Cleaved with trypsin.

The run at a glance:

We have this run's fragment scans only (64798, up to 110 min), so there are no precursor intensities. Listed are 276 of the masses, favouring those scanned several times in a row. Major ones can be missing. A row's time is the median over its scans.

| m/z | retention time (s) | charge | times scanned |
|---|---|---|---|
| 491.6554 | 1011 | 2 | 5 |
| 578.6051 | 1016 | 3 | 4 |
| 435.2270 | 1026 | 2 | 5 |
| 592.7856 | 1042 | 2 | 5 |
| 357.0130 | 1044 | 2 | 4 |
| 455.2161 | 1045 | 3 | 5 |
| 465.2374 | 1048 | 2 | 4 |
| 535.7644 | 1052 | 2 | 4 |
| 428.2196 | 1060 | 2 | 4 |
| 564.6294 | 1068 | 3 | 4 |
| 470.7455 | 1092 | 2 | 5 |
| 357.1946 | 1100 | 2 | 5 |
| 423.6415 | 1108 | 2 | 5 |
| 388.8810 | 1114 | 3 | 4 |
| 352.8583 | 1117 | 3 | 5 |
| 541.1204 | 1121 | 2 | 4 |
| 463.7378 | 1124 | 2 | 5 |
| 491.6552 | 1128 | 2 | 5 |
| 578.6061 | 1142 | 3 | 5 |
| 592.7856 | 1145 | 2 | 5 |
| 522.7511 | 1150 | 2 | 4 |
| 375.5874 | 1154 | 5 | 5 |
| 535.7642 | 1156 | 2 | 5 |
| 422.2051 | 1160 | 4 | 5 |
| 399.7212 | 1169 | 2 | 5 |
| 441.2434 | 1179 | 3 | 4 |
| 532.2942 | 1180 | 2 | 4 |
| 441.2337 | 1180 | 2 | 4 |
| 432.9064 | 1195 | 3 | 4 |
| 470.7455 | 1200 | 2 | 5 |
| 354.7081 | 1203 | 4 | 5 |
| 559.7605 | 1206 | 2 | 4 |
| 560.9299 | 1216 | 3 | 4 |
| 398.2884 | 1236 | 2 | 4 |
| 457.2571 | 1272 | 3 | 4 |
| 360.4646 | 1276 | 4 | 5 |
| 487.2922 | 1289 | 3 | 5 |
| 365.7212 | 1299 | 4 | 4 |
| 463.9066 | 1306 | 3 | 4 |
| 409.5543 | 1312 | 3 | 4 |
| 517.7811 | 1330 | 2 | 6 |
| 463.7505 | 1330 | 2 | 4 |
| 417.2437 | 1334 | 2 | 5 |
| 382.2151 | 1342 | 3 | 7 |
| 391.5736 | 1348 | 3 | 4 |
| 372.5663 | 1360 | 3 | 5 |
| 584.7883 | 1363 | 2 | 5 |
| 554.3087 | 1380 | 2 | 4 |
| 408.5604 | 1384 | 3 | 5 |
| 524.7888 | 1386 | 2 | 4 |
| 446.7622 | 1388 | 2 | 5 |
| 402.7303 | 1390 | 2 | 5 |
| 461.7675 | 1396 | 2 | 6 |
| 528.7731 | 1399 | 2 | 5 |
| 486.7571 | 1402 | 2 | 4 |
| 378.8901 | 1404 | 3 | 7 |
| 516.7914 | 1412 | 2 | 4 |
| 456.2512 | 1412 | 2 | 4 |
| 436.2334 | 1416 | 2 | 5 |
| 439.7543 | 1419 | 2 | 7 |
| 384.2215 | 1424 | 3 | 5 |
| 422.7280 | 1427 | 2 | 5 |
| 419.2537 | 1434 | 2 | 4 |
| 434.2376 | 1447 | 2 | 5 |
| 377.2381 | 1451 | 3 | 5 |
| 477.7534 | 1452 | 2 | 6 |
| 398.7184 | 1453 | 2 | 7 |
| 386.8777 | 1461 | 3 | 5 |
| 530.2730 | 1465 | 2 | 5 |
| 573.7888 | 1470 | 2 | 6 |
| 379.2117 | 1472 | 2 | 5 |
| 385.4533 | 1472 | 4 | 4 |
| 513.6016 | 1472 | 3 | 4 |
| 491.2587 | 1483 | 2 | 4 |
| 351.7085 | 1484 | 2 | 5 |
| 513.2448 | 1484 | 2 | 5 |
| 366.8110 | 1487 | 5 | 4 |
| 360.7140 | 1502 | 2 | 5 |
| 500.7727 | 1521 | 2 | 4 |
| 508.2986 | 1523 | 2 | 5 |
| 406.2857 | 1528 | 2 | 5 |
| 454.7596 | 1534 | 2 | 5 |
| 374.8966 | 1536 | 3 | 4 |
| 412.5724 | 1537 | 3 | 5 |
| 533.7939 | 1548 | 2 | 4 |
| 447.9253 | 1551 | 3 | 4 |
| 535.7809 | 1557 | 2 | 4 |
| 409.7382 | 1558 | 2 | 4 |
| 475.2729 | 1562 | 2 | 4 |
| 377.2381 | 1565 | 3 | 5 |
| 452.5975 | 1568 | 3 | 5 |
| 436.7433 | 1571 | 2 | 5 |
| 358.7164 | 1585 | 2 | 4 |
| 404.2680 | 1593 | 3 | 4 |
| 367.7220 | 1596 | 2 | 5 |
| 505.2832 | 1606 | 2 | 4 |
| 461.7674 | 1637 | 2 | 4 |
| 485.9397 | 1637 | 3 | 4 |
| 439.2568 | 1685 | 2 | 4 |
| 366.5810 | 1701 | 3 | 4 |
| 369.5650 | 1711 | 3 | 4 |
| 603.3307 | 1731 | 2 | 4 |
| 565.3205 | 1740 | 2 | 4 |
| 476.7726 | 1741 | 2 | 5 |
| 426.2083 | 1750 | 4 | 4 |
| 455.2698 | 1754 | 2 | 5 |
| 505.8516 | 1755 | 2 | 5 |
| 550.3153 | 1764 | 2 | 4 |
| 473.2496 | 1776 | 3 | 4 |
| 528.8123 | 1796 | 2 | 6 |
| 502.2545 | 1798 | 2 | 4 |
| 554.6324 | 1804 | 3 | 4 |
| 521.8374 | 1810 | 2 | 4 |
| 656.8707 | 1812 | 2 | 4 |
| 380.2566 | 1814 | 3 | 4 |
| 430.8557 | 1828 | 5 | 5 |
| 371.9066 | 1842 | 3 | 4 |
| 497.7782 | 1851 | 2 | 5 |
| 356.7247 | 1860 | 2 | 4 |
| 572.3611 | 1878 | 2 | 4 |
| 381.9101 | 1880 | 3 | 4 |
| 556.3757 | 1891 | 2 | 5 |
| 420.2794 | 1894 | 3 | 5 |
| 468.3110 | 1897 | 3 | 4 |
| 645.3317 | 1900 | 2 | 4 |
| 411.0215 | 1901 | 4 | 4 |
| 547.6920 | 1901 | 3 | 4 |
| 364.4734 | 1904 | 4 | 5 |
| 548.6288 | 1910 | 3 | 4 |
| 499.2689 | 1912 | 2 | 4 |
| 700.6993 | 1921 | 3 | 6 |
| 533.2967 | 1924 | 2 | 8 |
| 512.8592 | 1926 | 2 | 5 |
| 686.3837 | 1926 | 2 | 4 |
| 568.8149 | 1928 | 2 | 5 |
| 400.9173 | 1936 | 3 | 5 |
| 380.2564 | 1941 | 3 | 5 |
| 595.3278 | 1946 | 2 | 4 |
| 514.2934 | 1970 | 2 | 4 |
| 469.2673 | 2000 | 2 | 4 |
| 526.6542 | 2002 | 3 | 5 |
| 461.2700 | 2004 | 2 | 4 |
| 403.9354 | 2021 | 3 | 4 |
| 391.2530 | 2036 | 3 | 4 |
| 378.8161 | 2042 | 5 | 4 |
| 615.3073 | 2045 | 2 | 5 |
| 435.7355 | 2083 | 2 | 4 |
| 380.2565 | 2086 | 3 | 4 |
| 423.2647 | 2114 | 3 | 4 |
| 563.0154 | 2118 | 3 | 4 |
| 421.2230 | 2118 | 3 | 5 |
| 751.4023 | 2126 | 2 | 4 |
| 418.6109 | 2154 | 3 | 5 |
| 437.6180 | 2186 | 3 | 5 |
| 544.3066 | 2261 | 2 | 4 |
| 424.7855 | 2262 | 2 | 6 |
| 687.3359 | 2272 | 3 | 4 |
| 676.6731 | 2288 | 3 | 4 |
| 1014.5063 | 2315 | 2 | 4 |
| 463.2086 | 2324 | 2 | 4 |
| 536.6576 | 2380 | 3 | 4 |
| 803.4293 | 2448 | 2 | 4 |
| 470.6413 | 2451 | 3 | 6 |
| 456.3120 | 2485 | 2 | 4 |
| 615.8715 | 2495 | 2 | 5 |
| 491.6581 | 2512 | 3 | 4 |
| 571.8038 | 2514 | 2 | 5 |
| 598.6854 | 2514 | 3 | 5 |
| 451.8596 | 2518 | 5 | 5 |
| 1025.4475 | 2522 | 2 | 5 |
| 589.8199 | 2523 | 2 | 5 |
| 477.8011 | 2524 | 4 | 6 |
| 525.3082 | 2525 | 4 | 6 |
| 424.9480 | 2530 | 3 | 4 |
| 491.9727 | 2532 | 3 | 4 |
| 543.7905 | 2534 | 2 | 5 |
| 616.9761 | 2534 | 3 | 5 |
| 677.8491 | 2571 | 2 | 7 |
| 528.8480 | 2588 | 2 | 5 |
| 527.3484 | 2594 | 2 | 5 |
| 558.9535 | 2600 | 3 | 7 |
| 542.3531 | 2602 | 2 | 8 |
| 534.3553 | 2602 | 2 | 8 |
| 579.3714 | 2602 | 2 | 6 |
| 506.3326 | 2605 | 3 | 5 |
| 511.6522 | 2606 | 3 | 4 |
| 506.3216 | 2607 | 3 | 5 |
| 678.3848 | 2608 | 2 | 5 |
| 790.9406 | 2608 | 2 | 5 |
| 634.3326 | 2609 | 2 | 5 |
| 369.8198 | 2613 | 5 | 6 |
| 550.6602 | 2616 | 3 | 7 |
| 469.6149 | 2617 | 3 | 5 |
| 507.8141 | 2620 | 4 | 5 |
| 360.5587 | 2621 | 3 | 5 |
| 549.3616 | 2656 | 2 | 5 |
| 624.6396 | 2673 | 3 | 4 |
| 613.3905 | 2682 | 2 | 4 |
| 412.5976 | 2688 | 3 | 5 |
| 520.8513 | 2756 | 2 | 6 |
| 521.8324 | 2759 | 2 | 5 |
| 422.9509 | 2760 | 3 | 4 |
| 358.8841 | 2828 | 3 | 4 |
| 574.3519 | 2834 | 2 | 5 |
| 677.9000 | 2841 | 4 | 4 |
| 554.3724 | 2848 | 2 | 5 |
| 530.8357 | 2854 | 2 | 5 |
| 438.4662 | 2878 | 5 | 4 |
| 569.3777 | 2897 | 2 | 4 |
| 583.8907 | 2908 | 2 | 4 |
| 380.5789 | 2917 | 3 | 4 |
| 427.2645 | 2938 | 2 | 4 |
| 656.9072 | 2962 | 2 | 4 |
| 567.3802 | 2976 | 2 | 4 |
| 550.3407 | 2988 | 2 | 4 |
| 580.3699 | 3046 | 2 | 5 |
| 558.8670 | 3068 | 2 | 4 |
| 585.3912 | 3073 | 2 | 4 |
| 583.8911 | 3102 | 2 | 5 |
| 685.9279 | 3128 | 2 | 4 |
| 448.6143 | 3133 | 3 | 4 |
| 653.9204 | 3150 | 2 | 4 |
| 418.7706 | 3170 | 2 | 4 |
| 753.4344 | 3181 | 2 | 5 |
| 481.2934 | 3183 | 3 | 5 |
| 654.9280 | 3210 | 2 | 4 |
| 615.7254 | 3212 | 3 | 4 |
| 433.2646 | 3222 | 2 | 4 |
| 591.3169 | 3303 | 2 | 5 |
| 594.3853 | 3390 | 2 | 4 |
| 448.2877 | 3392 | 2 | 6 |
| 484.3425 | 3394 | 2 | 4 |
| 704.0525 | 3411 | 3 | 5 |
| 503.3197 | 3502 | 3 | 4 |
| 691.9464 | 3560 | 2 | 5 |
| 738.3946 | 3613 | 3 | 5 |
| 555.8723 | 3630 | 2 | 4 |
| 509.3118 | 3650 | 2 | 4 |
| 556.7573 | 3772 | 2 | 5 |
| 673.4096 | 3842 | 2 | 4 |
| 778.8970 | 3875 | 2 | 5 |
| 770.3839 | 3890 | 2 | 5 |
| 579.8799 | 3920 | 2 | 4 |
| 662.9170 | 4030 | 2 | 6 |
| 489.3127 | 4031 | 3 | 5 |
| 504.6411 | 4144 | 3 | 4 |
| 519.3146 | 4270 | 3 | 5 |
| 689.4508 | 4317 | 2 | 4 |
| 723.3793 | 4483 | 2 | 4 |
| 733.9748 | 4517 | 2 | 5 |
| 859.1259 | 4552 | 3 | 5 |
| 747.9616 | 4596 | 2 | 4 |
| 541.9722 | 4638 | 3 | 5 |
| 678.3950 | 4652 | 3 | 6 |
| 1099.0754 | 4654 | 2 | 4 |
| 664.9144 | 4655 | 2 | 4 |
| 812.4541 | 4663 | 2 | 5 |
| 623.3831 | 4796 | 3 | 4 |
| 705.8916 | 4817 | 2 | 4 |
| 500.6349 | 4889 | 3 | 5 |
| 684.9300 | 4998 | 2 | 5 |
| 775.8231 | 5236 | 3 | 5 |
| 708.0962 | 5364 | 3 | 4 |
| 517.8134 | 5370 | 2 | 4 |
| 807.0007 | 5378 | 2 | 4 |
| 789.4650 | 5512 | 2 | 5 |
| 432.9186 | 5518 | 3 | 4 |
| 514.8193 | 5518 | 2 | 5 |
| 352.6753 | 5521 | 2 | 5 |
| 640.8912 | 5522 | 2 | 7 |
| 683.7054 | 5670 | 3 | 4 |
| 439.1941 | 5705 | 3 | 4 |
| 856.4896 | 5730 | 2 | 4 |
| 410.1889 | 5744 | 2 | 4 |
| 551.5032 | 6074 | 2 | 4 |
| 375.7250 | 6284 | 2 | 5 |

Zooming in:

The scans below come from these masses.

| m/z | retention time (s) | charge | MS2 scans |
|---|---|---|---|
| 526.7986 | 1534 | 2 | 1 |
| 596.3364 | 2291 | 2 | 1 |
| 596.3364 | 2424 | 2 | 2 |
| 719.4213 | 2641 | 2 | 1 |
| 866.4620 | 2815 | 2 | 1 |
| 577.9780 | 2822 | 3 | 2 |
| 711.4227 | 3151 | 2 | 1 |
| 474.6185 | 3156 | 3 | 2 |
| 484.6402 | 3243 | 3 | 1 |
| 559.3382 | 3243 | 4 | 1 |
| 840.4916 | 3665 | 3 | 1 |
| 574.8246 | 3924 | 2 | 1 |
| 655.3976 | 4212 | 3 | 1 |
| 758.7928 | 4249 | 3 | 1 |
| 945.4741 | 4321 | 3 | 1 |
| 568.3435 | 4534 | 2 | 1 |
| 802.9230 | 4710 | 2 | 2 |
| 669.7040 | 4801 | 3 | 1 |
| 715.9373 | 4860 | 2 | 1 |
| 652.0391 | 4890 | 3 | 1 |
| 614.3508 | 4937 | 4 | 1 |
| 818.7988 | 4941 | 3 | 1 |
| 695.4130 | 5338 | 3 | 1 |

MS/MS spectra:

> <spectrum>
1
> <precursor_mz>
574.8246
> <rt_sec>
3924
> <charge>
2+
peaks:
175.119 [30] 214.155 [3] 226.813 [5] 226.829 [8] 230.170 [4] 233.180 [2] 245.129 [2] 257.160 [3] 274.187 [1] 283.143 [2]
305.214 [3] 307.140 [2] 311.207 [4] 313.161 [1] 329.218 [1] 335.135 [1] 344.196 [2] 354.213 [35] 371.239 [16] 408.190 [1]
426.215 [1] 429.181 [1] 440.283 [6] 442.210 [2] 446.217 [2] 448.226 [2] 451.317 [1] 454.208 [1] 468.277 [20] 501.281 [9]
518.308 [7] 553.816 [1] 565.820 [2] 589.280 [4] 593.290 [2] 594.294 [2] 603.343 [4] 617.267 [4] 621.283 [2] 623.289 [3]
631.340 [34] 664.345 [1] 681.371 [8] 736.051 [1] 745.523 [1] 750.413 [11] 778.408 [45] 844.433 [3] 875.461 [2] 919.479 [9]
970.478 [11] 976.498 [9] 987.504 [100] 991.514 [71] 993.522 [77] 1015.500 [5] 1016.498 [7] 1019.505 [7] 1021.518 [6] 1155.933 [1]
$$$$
Top hit: not identified

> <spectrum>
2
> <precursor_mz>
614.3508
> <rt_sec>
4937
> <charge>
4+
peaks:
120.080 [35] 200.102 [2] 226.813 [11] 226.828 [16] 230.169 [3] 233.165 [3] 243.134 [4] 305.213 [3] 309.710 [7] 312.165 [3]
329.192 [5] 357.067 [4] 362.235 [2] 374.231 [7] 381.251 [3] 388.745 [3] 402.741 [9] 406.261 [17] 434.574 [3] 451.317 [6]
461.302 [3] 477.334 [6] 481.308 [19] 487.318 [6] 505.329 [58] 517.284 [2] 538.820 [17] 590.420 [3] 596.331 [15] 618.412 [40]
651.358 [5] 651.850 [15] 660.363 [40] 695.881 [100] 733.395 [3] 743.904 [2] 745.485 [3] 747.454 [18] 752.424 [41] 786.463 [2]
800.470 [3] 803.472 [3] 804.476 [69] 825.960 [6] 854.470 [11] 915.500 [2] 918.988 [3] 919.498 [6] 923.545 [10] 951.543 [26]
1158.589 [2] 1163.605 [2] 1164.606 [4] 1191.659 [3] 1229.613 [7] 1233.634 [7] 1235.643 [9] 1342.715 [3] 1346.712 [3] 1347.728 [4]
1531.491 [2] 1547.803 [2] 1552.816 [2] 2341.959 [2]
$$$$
Top hit: (+304.21)-TVLEGFLAQDDSLK(+304.21)GPR - 99%
Fragment matches: 695.881 y10^2; 804.476 b5; 505.329 b2; 752.424 y11^2; 618.412 b3; 660.363 y9^2; 120.080 immonium F; 951.543 b6; 481.308 y6^2; 747.454 b4; 406.261 b1; 538.820 y7^2; 651.850 y9-NH3^2; 596.331 y8^2; 854.470 y13^2; 923.545 a6; 487.318 b2-H2O; 825.960 y12^2; 477.334 a2; 651.358 y9-H2O^2; 329.192 y3; 243.134 int LE; 918.988 y14^2; 1191.659 y8; 305.213 tag ion; 381.251 y4^2; 590.420 a3; 312.165 y3-NH3; 200.102 int AQ; 786.463 b5-H2O; 743.904 y11-NH3^2

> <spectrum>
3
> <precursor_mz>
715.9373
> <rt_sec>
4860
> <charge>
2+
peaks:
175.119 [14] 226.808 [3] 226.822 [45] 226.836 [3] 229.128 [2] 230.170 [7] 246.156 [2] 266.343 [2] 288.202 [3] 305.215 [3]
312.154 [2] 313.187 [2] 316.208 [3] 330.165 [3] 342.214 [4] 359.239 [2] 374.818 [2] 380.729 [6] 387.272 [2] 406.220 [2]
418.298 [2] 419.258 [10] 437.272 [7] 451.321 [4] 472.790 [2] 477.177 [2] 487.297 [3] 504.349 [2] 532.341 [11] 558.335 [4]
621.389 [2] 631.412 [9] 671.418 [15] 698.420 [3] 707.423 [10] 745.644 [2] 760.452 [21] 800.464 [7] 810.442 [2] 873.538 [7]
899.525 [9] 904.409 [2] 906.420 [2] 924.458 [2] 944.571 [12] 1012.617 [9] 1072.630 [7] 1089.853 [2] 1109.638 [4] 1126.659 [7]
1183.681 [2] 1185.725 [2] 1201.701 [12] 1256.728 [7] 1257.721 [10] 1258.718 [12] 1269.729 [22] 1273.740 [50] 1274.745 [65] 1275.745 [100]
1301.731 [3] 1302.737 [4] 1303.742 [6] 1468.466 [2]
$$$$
Top hit: (+304.21)-NLVELAQLAR - 99%
Fragment matches: 760.452 b4; 671.418 y6; 175.119 y1; 944.571 b6; 532.341 b2; 419.258 b1; 707.423 p-NH3^2; 1012.617 y9; 631.412 b3; 899.525 y8; 873.538 b5; 800.464 y7; 1072.630 b7; 558.335 y5; 342.214 y3-NH3; 487.297 y4; 305.215 tag ion; 246.156 y2; 504.349 a2; 359.239 y3; 229.128 y2-NH3; 1185.725 b8; 313.187 int LAQ

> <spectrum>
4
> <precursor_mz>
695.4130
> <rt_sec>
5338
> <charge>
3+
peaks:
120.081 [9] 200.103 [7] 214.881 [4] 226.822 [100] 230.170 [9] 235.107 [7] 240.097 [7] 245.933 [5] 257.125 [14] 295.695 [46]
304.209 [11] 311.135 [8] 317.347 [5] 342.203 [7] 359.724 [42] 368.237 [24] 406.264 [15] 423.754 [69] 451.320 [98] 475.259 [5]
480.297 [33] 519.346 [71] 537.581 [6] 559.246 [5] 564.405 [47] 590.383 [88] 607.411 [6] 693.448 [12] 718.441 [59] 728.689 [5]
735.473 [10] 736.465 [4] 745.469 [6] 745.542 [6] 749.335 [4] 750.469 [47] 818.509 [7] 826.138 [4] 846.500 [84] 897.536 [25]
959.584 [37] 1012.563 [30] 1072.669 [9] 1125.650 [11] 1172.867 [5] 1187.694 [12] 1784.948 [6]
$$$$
Top hit: (+304.21)-TLAQQLIDFGEIK(+304.21) - 99%
Fragment matches: 451.320 y1; 590.383 b3; 846.500 b5; 519.346 b2; 718.441 b4; 750.469 y4; 564.405 y2; 959.584 b6; 1012.563 y6; 897.536 y5; 406.264 b1; 257.125 int QQ; 1187.694 b8; 693.448 y3; 1125.650 y7; 120.081 immonium F; 1072.669 b7; 342.203 int LID; 200.103 int AQ; 818.509 a5

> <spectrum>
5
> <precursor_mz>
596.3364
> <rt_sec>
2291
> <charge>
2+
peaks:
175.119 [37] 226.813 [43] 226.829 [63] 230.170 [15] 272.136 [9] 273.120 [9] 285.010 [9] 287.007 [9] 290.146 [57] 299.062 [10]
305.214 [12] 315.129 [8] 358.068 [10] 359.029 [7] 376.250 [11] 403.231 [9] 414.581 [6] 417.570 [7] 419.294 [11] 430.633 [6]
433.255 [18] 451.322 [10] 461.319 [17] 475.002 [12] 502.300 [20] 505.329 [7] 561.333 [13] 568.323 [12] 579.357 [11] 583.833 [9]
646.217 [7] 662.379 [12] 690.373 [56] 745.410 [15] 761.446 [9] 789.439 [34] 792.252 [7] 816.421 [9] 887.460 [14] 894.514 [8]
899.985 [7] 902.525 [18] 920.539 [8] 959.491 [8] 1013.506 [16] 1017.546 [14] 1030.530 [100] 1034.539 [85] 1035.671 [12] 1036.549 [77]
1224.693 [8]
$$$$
Top hit: (+304.21)-AGQEVLN(+0.98)R - 99%
Fragment matches: 290.146 y2; 690.373 b4; 175.119 y1; 789.439 b5; 502.300 y4; 902.525 b6; 1017.546 b7; 561.333 b3; 305.214 tag ion; 662.379 a4; 376.250 b1; 816.421 y7; 272.136 y2-H2O; 273.120 y2-NH3; 403.231 y3; 761.446 a5; 315.129 int GQE

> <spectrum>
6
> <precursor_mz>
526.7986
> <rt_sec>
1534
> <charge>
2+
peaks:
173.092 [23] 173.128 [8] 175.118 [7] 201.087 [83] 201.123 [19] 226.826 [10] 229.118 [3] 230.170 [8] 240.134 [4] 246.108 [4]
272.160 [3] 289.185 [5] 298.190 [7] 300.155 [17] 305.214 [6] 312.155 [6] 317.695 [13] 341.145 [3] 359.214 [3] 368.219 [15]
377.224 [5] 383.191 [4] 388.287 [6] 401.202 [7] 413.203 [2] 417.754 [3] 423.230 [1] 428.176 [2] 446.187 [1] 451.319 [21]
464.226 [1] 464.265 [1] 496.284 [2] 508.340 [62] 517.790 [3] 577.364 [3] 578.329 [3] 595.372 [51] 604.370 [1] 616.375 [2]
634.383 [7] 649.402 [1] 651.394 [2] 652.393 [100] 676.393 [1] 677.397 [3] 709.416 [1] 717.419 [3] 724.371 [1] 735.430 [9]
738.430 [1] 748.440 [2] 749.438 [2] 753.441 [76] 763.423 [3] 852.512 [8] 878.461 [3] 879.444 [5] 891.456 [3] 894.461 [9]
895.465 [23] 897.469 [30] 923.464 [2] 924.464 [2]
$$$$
Top hit: AEVTGSGK(+304.21) - 99%
Fragment matches: 652.393 y4; 201.087 b2; 753.441 y5; 508.340 y2; 595.372 y3; 173.092 a2; 451.319 y1; 201.123 int VT; 300.155 b3; 368.219 y5-H2O^2; 317.695 y4-H2O^2; 735.430 y5-H2O; 852.512 y6; 173.128 int VT-CO; 634.383 y4-H2O; 401.202 b4; 305.214 tag ion; 377.224 y5^2; 383.191 b4-H2O; 246.108 int TGS; 272.160 a3; 417.754 y6-H2O^2; 517.790 p-H2O^2; 229.118 int EV; 577.364 y3-H2O

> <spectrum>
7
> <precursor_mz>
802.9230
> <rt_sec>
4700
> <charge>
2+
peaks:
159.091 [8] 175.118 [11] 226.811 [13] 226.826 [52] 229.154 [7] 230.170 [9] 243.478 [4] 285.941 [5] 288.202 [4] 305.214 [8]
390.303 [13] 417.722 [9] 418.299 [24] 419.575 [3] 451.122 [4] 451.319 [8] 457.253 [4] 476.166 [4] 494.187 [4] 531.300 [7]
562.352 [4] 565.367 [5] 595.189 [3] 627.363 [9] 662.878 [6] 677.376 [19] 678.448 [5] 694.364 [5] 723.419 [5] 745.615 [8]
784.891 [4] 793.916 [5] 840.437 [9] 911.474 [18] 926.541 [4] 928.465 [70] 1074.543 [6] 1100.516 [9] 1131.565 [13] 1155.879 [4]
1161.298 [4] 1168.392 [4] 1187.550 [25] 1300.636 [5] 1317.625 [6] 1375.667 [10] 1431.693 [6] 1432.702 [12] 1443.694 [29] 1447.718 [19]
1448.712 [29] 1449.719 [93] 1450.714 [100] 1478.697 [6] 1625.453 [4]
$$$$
Top hit: (+304.21)-ISGDYAYGWLR - 99%
Fragment matches: 928.465 y7; 1187.550 y10; 418.299 b1; 677.376 b4; 911.474 b6; 390.303 a1; 1131.565 b8; 175.118 y1; 1100.516 y9; 840.437 b5; 305.214 tag ion; 159.091 immonium W; 531.300 y4; 1074.543 b7; 1317.625 b9; 793.916 p-H2O^2; 694.364 y5; 457.253 y3-NH3; 288.202 y2; 562.352 b3

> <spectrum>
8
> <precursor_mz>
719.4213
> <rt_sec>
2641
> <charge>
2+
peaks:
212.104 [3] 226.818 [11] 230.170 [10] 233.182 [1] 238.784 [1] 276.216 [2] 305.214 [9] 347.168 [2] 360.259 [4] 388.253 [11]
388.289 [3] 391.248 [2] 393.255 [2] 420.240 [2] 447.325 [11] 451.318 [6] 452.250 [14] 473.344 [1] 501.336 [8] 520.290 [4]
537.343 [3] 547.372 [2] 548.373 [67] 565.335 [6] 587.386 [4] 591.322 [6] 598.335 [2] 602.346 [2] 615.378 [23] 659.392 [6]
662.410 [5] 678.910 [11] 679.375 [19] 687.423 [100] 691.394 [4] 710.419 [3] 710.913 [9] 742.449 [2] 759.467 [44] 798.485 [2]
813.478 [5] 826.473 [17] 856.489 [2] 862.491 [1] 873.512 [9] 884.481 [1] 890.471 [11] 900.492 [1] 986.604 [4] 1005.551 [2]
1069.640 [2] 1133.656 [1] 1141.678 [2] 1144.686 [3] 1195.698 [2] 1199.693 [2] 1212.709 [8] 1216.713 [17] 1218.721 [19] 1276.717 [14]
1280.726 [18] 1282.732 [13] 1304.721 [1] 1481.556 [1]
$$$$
Top hit: (+304.21)-M(+15.99)INPNPK(+304.21) - 99%
Fragment matches: 687.423 p-CH4SO^2; 548.373 y2; 759.467 y4; 615.378 b3-CH4SO; 679.375 b3; 826.473 b5-CH4SO; 452.250 b1; 890.471 b5; 710.913 p-NH3^2; 305.214 tag ion; 873.512 y5; 501.336 b2-CH4SO; 451.318 y1; 565.335 b2; 662.410 y3; 986.604 y6; 537.343 a2; 710.419 p-H2O^2; 742.449 y4-NH3; 856.489 y5-NH3

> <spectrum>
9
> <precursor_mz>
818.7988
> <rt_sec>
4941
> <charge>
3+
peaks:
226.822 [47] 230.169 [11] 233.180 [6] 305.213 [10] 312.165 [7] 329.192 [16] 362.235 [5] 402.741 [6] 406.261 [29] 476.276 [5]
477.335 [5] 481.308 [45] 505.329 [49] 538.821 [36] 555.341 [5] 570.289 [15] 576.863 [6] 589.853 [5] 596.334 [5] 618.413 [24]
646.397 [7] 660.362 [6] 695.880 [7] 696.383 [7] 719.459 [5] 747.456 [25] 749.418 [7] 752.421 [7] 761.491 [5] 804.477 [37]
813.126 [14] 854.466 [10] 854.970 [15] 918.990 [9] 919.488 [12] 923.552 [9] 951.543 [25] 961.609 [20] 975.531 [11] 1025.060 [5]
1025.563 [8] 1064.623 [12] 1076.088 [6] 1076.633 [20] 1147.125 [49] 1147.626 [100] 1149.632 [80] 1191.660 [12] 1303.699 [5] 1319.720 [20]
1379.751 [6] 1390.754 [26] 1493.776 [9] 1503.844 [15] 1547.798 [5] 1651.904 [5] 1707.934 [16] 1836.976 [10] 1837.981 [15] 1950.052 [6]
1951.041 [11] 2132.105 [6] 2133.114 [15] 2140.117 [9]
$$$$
The same neutral mass as scan 2, at another charge and at about the same time. Recurring here: scan 2's y7^2, y8, y8^2, y9^2, y10^2, y11^2, y13^2 and y14^2.
Top hit: (+304.21)-TVLEGFLAQDDSLK(+304.21)GPR - 99%
Fragment matches: 505.329 b2; 481.308 y6^2; 804.477 b5; 538.821 y7^2; 406.261 b1; 1390.754 y10; 951.543 b6; 747.456 b4; 618.413 b3; 1319.720 y9; 961.609 y6; 1076.633 y7; 1707.934 y13; 329.192 y3; 1503.844 y11; 1837.981 y14 isotope; 854.970 y13^2 isotope; 813.126 p-NH3^3; 1064.623 b7; 1191.660 y8; 919.488 y14^2 isotope; 1951.041 y15 isotope; 975.531 y15^2; 854.466 y13^2; 305.213 tag ion; 1836.976 y14; 918.990 y14^2; 923.552 a6; 1493.776 b11; 1025.563 y16^2 isotope; 752.421 y11^2; 696.383 y10^2 isotope; 695.880 y10^2; 312.165 y3-NH3; 660.362 y9^2; 1950.052 y15; 1025.060 y16^2; 596.334 y8^2; 477.335 a2; 761.491 y4; 719.459 a4

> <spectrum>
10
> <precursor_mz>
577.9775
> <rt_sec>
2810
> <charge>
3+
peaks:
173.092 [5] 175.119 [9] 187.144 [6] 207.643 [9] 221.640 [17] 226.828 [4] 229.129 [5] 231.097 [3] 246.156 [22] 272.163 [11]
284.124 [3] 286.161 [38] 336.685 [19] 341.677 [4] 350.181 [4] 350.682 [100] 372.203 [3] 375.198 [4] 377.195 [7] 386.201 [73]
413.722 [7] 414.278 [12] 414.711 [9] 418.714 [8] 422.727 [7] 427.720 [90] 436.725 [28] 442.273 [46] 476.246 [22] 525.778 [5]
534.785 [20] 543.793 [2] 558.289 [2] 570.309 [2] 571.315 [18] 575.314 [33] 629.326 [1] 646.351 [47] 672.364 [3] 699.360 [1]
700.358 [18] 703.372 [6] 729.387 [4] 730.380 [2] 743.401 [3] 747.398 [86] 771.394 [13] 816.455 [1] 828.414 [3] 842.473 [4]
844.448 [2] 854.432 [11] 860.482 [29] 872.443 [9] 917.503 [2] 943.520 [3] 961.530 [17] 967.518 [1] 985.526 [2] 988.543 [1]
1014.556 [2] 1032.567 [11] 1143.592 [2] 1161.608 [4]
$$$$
Top hit: (+304.21)-HEEATLTAVTEAR - 99%
Fragment matches: 350.682 b3^2; 427.720 b5-H2O^2; 747.398 y7; 386.201 b4^2; 646.351 y6; 442.273 b1; 286.161 b2^2; 575.314 y5; 860.482 y8; 436.725 b5^2; 246.156 y2; 476.246 y4; 534.785 b7-H2O^2; 571.315 b2; 700.358 b3; 221.640 b1^2; 961.530 y9; 771.394 b4; 414.278 a1; 854.432 b5-H2O; 1032.567 y10; 175.119 y1; 872.443 b5; 377.195 b4-H2O^2; 173.092 int AT; 229.129 y2-NH3; 375.198 y3; 341.677 b3-H2O^2; 1161.608 y11; 842.473 y8-H2O; 729.387 y7-H2O; 943.520 y9-H2O; 231.097 int TE; 743.401 a4; 672.364 a3; 1014.556 y10-H2O; 558.289 y5-NH3; 985.526 b6; 844.448 a5; 543.793 b7^2; 1143.592 y11-H2O; 570.309 b8-H2O^2; 629.326 y6-NH3; 967.518 b6-H2O

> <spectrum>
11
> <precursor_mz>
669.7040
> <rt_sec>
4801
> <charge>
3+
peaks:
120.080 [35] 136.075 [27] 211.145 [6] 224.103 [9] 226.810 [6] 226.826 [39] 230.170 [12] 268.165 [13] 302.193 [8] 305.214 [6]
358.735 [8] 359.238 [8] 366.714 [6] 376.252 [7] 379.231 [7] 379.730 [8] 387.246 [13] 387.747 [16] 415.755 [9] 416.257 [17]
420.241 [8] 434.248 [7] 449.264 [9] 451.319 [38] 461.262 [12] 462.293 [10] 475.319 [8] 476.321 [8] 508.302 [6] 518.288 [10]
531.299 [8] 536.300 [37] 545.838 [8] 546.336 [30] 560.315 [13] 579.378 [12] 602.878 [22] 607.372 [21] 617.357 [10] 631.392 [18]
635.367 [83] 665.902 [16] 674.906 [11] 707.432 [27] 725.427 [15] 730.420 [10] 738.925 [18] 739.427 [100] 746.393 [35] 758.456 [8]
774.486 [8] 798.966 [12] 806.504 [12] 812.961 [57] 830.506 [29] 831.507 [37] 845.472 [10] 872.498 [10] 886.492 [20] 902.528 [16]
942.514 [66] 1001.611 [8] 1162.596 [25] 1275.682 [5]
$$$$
Top hit: (+304.21)-GSSVPIGYPVWNTGLR - 99%
Fragment matches: 635.367 b4; 942.514 y8; 536.300 b3; 746.393 y6; 136.075 immonium Y; 1162.596 y10; 607.372 a4; 902.528 b7; 560.315 y5; 268.165 int PIG; 518.288 b3-H2O; 617.357 b4-H2O; 449.264 b2; 508.302 a3; 305.214 tag ion; 1275.682 y11

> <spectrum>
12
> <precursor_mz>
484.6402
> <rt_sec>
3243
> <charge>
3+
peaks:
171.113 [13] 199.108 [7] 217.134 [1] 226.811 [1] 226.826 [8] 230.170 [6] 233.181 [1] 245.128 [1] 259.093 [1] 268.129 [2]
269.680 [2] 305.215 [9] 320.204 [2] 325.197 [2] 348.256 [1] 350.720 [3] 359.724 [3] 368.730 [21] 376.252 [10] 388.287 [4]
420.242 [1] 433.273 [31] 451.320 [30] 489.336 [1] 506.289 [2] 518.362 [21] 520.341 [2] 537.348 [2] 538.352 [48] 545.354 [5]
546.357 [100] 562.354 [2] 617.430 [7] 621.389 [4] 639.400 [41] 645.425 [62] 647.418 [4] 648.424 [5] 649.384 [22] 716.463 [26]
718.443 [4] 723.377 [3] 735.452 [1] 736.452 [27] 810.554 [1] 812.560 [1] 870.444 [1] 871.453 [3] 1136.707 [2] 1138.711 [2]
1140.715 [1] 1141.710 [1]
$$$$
Top hit: (+304.21)-AGLVAPTSK(+304.21) - 99%
Fragment matches: 546.357 b3; 645.425 b4; 538.352 y2; 639.400 y3; 433.273 b2; 451.320 y1; 736.452 y4; 716.463 b5; 368.730 y4^2; 518.362 a3; 171.113 int GL; 376.252 b1; 305.215 tag ion; 199.108 int PT; 617.430 a4; 621.389 y3-H2O; 718.443 y4-H2O; 359.724 y4-H2O^2; 520.341 y2-H2O; 269.680 y2^2; 320.204 y3^2; 348.256 a1

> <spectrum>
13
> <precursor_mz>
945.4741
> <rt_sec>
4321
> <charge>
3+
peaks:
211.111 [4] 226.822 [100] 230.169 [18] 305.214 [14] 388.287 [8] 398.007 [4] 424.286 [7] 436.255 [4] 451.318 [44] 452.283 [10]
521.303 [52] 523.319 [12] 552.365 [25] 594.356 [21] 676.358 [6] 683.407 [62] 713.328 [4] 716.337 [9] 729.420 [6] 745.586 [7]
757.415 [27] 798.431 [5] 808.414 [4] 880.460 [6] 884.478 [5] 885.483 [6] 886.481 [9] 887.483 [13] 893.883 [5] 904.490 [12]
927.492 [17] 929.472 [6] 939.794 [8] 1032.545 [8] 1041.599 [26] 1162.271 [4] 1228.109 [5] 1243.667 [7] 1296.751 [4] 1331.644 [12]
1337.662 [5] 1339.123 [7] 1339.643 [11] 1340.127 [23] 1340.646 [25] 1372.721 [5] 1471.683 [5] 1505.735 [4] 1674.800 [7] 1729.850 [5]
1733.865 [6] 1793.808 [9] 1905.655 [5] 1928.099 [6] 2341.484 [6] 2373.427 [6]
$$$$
Top hit: (+304.21)-FAAYFQQGNMESN(+0.98)GK(+304.21)YVDR - 99%
Fragment matches: 521.303 y6^2; 757.415 b4; 1041.599 y6; 594.356 b3; 305.214 tag ion; 904.490 b5; 1331.644 b9; 523.319 b2; 452.283 b1; 886.481 b5-H2O; 1793.808 b13; 1032.545 b6; 939.794 p-NH3^3; 1674.800 y12; 424.286 a1; 1243.667 y8; 729.420 a4; 1372.721 y9

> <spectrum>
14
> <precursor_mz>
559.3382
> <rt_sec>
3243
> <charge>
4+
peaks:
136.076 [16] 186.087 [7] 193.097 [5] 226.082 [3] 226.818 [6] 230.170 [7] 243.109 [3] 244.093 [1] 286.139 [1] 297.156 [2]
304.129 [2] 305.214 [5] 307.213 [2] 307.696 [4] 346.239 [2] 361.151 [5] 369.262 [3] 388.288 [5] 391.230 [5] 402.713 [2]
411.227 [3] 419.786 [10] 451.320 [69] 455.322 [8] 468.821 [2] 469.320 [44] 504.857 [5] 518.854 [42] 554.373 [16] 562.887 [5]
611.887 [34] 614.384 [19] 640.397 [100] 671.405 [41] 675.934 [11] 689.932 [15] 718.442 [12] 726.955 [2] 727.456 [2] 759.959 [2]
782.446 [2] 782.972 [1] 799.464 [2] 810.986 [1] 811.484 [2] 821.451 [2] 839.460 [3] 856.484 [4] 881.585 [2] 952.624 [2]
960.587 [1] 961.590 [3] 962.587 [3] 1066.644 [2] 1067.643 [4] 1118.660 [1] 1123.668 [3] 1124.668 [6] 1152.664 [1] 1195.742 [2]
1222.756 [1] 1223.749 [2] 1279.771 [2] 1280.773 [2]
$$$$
Top hit: (+304.21)-K(+304.21)TVVADGVGQGYK(+304.21) - 99%
Fragment matches: 640.397 b7^2; 451.320 y1; 469.320 b3^2; 518.854 b4^2; 671.405 y3; 611.887 b6^2; 614.384 y2; 554.373 b5^2; 136.076 immonium Y; 689.932 b8^2; 718.442 b9^2; 419.786 b2^2; 186.087 int GQ; 305.214 tag ion; 856.484 y5; 307.696 y2^2; 369.262 b1^2; 839.460 y5-NH3; 243.109 int GQG; 799.464 y4; 1223.749 b6 isotope; 811.484 b11^2 isotope; 244.093 int ADG; 810.986 b11^2; 1222.756 b6; 286.139 int VAD

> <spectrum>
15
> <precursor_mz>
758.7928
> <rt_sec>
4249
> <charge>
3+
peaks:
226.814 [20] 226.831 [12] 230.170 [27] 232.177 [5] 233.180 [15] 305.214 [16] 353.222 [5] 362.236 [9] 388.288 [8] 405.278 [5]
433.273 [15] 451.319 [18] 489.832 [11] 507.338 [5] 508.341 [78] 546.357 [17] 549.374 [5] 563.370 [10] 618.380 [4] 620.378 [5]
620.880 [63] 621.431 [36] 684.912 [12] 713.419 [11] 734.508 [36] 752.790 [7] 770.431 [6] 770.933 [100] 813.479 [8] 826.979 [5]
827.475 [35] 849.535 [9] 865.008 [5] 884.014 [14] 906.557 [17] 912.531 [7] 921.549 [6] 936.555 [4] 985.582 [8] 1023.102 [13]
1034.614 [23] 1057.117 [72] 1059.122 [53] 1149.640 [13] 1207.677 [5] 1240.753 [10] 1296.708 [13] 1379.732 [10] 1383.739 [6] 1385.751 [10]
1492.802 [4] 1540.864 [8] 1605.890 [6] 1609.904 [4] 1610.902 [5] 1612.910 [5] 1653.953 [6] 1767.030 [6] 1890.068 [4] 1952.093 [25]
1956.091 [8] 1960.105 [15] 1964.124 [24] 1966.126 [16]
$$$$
Top hit: (+304.21)-GALK(+304.21)FDQGDIIGK(+304.21) - 99%
Fragment matches: 770.933 b9^2; 508.341 y2; 620.880 b6^2; 734.508 y4; 621.431 y3; 827.475 b10^2; 1034.614 y7; 451.319 y1; 906.557 y6; 546.357 b3; 305.214 tag ion; 433.273 b2; 884.014 b11^2; 1296.708 y9; 1149.640 y8; 684.912 b7^2; 713.419 b8^2; 489.832 b4^2; 1240.753 b6; 563.370 b5^2; 362.236 b1; 849.535 y5; 1540.864 b9; 912.531 b12^2; 752.790 p-H2O^3; 1653.953 b10; 921.549 y11^2; 1767.030 b11; 405.278 a2; 865.008 y10^2

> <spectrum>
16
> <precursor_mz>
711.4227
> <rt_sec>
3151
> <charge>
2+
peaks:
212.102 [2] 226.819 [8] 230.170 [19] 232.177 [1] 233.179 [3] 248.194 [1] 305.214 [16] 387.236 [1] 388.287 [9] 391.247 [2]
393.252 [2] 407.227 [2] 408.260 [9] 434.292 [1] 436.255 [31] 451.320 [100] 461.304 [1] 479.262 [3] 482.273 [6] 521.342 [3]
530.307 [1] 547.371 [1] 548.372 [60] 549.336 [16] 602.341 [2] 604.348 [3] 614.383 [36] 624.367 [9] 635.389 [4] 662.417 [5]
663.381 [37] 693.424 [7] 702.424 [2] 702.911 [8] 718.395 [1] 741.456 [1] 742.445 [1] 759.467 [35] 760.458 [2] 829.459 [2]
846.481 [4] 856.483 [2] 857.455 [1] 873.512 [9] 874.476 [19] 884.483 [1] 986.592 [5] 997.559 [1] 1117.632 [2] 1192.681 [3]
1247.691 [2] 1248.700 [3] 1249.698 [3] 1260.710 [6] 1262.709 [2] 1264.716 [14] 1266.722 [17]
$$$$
Compared with scan 8, the neutral mass is about 16.00 Da lighter. Recurring here: scan 8's y1, y2, y3, y4, y5 and y6. Shifted by that mass: that scan's b1 to 436.255, b2 to 549.336, b3 to 663.381, b5 to 874.476.
Top hit: (+304.21)-MINPNPK(+304.21) - 99%
Fragment matches: 451.320 y1; 548.372 y2; 663.381 b3; 759.467 y4; 436.255 b1; 874.476 b5; 549.336 b2; 305.214 tag ion; 408.260 a1; 873.512 y5; 702.911 p-NH3^2; 986.592 y6; 662.417 y3; 846.481 a5; 635.389 a3; 521.342 a2; 212.102 int NP; 702.424 p-H2O^2; 857.455 b5-NH3; 742.445 y4-NH3; 434.292 y1-NH3; 741.456 y4-H2O

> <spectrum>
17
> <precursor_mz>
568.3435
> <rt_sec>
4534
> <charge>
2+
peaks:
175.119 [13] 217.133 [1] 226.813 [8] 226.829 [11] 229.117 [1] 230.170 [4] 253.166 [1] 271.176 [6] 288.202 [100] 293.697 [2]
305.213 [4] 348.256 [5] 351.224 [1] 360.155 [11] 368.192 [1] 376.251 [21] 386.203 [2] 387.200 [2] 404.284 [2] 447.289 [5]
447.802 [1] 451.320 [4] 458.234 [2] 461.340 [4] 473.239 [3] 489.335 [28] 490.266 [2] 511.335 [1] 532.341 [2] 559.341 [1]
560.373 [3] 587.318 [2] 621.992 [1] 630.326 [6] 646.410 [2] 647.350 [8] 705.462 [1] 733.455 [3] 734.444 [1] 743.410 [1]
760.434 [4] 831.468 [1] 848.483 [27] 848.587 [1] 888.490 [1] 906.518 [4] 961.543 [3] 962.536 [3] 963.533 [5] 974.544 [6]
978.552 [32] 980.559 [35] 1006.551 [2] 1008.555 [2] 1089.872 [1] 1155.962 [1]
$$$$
Top hit: (+304.21)-ALPFDLR - 90%
Fragment matches: 288.202 y2; 489.335 b2; 848.483 b5; 376.251 b1; 175.119 y1; 360.155 int PFD; 647.350 y5; 630.326 y5-NH3; 271.176 y2-NH3; 348.256 a1; 461.340 a2; 305.213 tag ion; 760.434 y6; 473.239 int LPFD; 733.455 b4; 386.203 y3-NH3; 743.410 y6-NH3; 559.341 p-H2O^2; 229.117 int DL; 705.462 a4

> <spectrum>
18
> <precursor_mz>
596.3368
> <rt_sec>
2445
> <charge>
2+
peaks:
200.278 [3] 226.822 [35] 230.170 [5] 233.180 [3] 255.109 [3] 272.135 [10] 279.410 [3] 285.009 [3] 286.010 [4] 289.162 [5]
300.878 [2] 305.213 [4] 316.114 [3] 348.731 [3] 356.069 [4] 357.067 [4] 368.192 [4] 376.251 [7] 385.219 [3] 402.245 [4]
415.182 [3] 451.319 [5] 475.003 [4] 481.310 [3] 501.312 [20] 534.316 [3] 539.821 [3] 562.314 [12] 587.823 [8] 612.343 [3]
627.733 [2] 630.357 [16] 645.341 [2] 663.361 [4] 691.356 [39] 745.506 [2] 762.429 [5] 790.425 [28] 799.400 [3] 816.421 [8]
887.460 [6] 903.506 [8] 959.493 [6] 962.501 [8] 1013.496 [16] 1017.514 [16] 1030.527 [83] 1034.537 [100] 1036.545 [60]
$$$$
Top hit: (+304.21)-AGQ(+0.98)EVLNR - 98%
Fragment matches: 691.356 b4; 790.425 b5; 501.312 y4; 630.357 y5; 562.314 b3; 272.135 y2-NH3; 587.823 p-NH3^2; 816.421 y7; 903.506 b6; 376.251 b1; 289.162 y2; 762.429 a5; 663.361 a4; 402.245 y3; 305.213 tag ion; 316.114 int GQ(+0.98)E; 385.219 y3-NH3; 799.400 y7-NH3; 534.316 a3; 415.182 int GQ(+0.98)EV; 612.343 y5-H2O

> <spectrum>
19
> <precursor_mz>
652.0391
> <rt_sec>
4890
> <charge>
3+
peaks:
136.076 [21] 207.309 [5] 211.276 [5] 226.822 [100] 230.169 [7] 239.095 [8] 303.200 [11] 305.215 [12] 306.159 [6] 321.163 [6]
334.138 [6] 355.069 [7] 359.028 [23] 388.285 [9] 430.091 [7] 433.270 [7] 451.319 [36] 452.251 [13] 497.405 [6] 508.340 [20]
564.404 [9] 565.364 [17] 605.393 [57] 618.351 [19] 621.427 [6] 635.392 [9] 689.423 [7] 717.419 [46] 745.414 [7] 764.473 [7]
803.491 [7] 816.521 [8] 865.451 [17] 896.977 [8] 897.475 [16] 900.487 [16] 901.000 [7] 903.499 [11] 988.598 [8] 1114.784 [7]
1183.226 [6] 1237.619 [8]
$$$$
Top hit: (+304.21)-QQGVWFADLPGK(+304.21) - 99%
Fragment matches: 605.393 y3; 717.419 b4; 451.319 y1; 508.340 y2; 618.351 b3; 305.215 tag ion; 303.200 y3^2; 903.499 b5; 689.423 a4; 433.270 b1; 334.138 int FAD

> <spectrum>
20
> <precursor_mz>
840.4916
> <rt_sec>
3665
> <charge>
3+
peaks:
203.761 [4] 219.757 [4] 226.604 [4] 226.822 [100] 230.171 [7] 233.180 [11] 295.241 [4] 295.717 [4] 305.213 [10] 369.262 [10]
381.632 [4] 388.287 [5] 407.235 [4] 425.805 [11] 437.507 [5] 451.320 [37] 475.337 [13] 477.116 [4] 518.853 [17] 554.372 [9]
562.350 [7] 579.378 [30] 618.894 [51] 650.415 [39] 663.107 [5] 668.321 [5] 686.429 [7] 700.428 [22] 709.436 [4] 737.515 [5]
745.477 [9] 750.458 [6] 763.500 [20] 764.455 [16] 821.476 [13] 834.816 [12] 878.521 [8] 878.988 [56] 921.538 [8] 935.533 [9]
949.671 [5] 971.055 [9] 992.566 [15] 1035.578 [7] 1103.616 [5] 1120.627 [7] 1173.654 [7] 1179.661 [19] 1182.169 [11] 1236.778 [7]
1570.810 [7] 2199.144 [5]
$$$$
Top hit: (+304.21)-K(+304.21)LVSAEYQNDLAQK(+304.21) - 99%
Fragment matches: 878.988 b10^2; 618.894 b6^2; 650.415 y3; 451.320 y1; 579.378 y2; 700.428 b7^2; 763.500 y4; 518.853 b4^2; 764.455 b8^2; 992.566 y6; 821.476 b9^2; 475.337 b3^2; 834.816 p-NH3^3; 425.805 b2^2; 369.262 b1^2; 305.213 tag ion; 554.372 b5^2; 935.533 b11^2; 971.055 b12^2; 878.521 y5; 562.350 y2-NH3; 1236.778 b6; 1120.627 y7; 1570.810 y11; 737.515 b1; 949.671 b3

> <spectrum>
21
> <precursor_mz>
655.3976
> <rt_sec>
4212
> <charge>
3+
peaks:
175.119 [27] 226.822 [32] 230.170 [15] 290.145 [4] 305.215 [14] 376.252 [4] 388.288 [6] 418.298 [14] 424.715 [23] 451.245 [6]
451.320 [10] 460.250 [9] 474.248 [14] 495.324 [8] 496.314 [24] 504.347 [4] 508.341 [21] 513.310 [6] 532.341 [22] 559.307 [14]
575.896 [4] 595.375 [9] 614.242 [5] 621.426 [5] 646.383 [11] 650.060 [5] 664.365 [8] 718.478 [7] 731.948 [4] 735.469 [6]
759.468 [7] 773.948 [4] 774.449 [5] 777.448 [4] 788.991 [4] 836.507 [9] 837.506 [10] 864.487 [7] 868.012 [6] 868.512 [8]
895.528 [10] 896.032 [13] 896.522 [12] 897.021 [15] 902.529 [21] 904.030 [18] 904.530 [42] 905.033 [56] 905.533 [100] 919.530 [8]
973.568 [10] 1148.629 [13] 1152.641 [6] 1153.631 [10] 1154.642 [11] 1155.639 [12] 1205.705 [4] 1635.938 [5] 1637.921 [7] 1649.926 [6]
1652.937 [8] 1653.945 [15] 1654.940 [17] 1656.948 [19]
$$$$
Top hit: (+304.21)-LNNLVDK(+304.21)GLVDR - 99%
Fragment matches: 175.119 y1; 496.314 y6^2; 532.341 b2; 418.298 b1; 305.215 tag ion; 896.032 b11^2 isotope; 646.383 b3; 895.528 b11^2; 973.568 b6; 759.468 b4; 774.449 y11^2 isotope; 290.145 y2; 731.948 b8^2; 504.347 a2; 773.948 y11^2; 1205.705 y8

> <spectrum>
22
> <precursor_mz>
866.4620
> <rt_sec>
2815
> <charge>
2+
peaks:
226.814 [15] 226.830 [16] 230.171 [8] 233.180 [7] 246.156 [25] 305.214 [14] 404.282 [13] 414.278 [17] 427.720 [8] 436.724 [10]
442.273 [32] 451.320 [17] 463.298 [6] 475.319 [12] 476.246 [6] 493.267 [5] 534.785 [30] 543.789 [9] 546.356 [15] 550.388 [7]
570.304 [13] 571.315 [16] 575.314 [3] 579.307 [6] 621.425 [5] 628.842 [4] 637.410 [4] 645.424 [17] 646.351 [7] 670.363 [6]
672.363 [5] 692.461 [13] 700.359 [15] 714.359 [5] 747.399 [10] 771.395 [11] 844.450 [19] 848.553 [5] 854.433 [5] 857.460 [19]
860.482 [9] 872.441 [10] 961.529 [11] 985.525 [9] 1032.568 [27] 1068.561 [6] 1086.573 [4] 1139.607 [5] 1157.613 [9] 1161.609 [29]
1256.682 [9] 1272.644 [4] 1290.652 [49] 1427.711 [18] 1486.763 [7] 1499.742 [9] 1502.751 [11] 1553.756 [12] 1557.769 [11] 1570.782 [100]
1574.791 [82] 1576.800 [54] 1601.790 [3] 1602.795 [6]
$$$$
The same neutral mass as scan 10, at another charge and at about the same time. Recurring here: that scan's y4, y5, y6, y7, y8, y9, y10 and y11.
Top hit: (+304.21)-HEEATLTAVTEAR - 99%
Fragment matches: 1290.652 y12; 442.273 b1; 534.785 b7-H2O^2; 1161.609 y11; 1032.568 y10; 246.156 y2; 844.450 a5; 857.460 p-H2O^2; 414.278 a1; 571.315 b2; 700.359 b3; 305.214 tag ion; 570.304 b8-H2O^2; 771.395 b4; 961.529 y9; 747.399 y7; 872.441 b5; 543.789 b7^2; 860.482 y8; 985.525 b6; 1157.613 b8; 1256.682 b9; 1486.763 b11; 646.351 y6; 670.363 b10-H2O^2; 476.246 y4; 579.307 b8^2; 1068.561 b7-H2O; 854.433 b5-H2O; 672.363 a3; 493.267 b6^2; 1139.607 b8-H2O; 1086.573 b7; 628.842 b9^2; 1272.644 y12-H2O; 575.314 y5

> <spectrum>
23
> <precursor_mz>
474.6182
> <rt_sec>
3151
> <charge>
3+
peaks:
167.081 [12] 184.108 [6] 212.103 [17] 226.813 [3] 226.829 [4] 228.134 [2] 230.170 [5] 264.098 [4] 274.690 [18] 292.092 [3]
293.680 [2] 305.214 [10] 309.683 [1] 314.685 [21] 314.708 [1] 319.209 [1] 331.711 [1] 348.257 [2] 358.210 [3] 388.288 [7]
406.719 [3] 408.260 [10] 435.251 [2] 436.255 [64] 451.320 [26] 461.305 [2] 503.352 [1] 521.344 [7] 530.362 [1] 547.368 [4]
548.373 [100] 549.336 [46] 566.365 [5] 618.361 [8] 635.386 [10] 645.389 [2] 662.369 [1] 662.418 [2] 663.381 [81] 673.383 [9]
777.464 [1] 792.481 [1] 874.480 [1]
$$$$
The same neutral mass as scan 16, in a different charge state and at about the same time. The peaks in common include that scan's b1, b2, b3, b5, y1, y2 and y3.
Top hit: (+304.21)-MINPNPK(+304.21) - 99%
Fragment matches: 548.373 y2; 663.381 b3; 436.255 b1; 549.336 b2; 451.320 y1; 274.690 y2^2; 212.103 int NP; 305.214 tag ion; 635.386 a3; 408.260 a1; 521.344 a2; 184.108 int NP-CO; 662.418 y3; 228.134 int IN; 645.389 y3-NH3; 530.362 y2-H2O; 874.480 b5; 331.711 y3^2

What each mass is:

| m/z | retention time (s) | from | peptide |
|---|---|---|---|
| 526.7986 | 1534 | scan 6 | AEVTGSGK(+304.21) |
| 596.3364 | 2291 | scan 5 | (+304.21)-AGQEVLN(+0.98)R |
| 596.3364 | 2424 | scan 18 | (+304.21)-AGQ(+0.98)EVLNR |
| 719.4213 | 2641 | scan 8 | (+304.21)-M(+15.99)INPNPK(+304.21) |
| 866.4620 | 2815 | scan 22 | (+304.21)-HEEATLTAVTEAR |
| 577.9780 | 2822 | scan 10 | (+304.21)-HEEATLTAVTEAR |
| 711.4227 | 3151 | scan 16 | (+304.21)-MINPNPK(+304.21) |
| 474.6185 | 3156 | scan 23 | (+304.21)-MINPNPK(+304.21) |
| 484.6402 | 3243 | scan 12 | (+304.21)-AGLVAPTSK(+304.21) |
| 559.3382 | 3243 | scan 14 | (+304.21)-K(+304.21)TVVADGVGQGYK(+304.21) |
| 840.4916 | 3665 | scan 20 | (+304.21)-K(+304.21)LVSAEYQNDLAQK(+304.21) |
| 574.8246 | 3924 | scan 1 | no label |
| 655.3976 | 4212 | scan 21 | (+304.21)-LNNLVDK(+304.21)GLVDR |
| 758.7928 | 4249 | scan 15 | (+304.21)-GALK(+304.21)FDQGDIIGK(+304.21) |
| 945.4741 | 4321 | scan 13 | (+304.21)-FAAYFQQGNMESN(+0.98)GK(+304.21)YVDR |
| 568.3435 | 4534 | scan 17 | (+304.21)-ALPFDLR |
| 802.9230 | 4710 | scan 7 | (+304.21)-ISGDYAYGWLR |
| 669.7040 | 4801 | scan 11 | (+304.21)-GSSVPIGYPVWNTGLR |
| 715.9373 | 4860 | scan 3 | (+304.21)-NLVELAQLAR |
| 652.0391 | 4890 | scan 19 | (+304.21)-QQGVWFADLPGK(+304.21) |
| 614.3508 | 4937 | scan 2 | (+304.21)-TVLEGFLAQDDSLK(+304.21)GPR |
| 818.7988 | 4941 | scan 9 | (+304.21)-TVLEGFLAQDDSLK(+304.21)GPR |
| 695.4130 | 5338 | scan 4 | (+304.21)-TLAQQLIDFGEIK(+304.21) |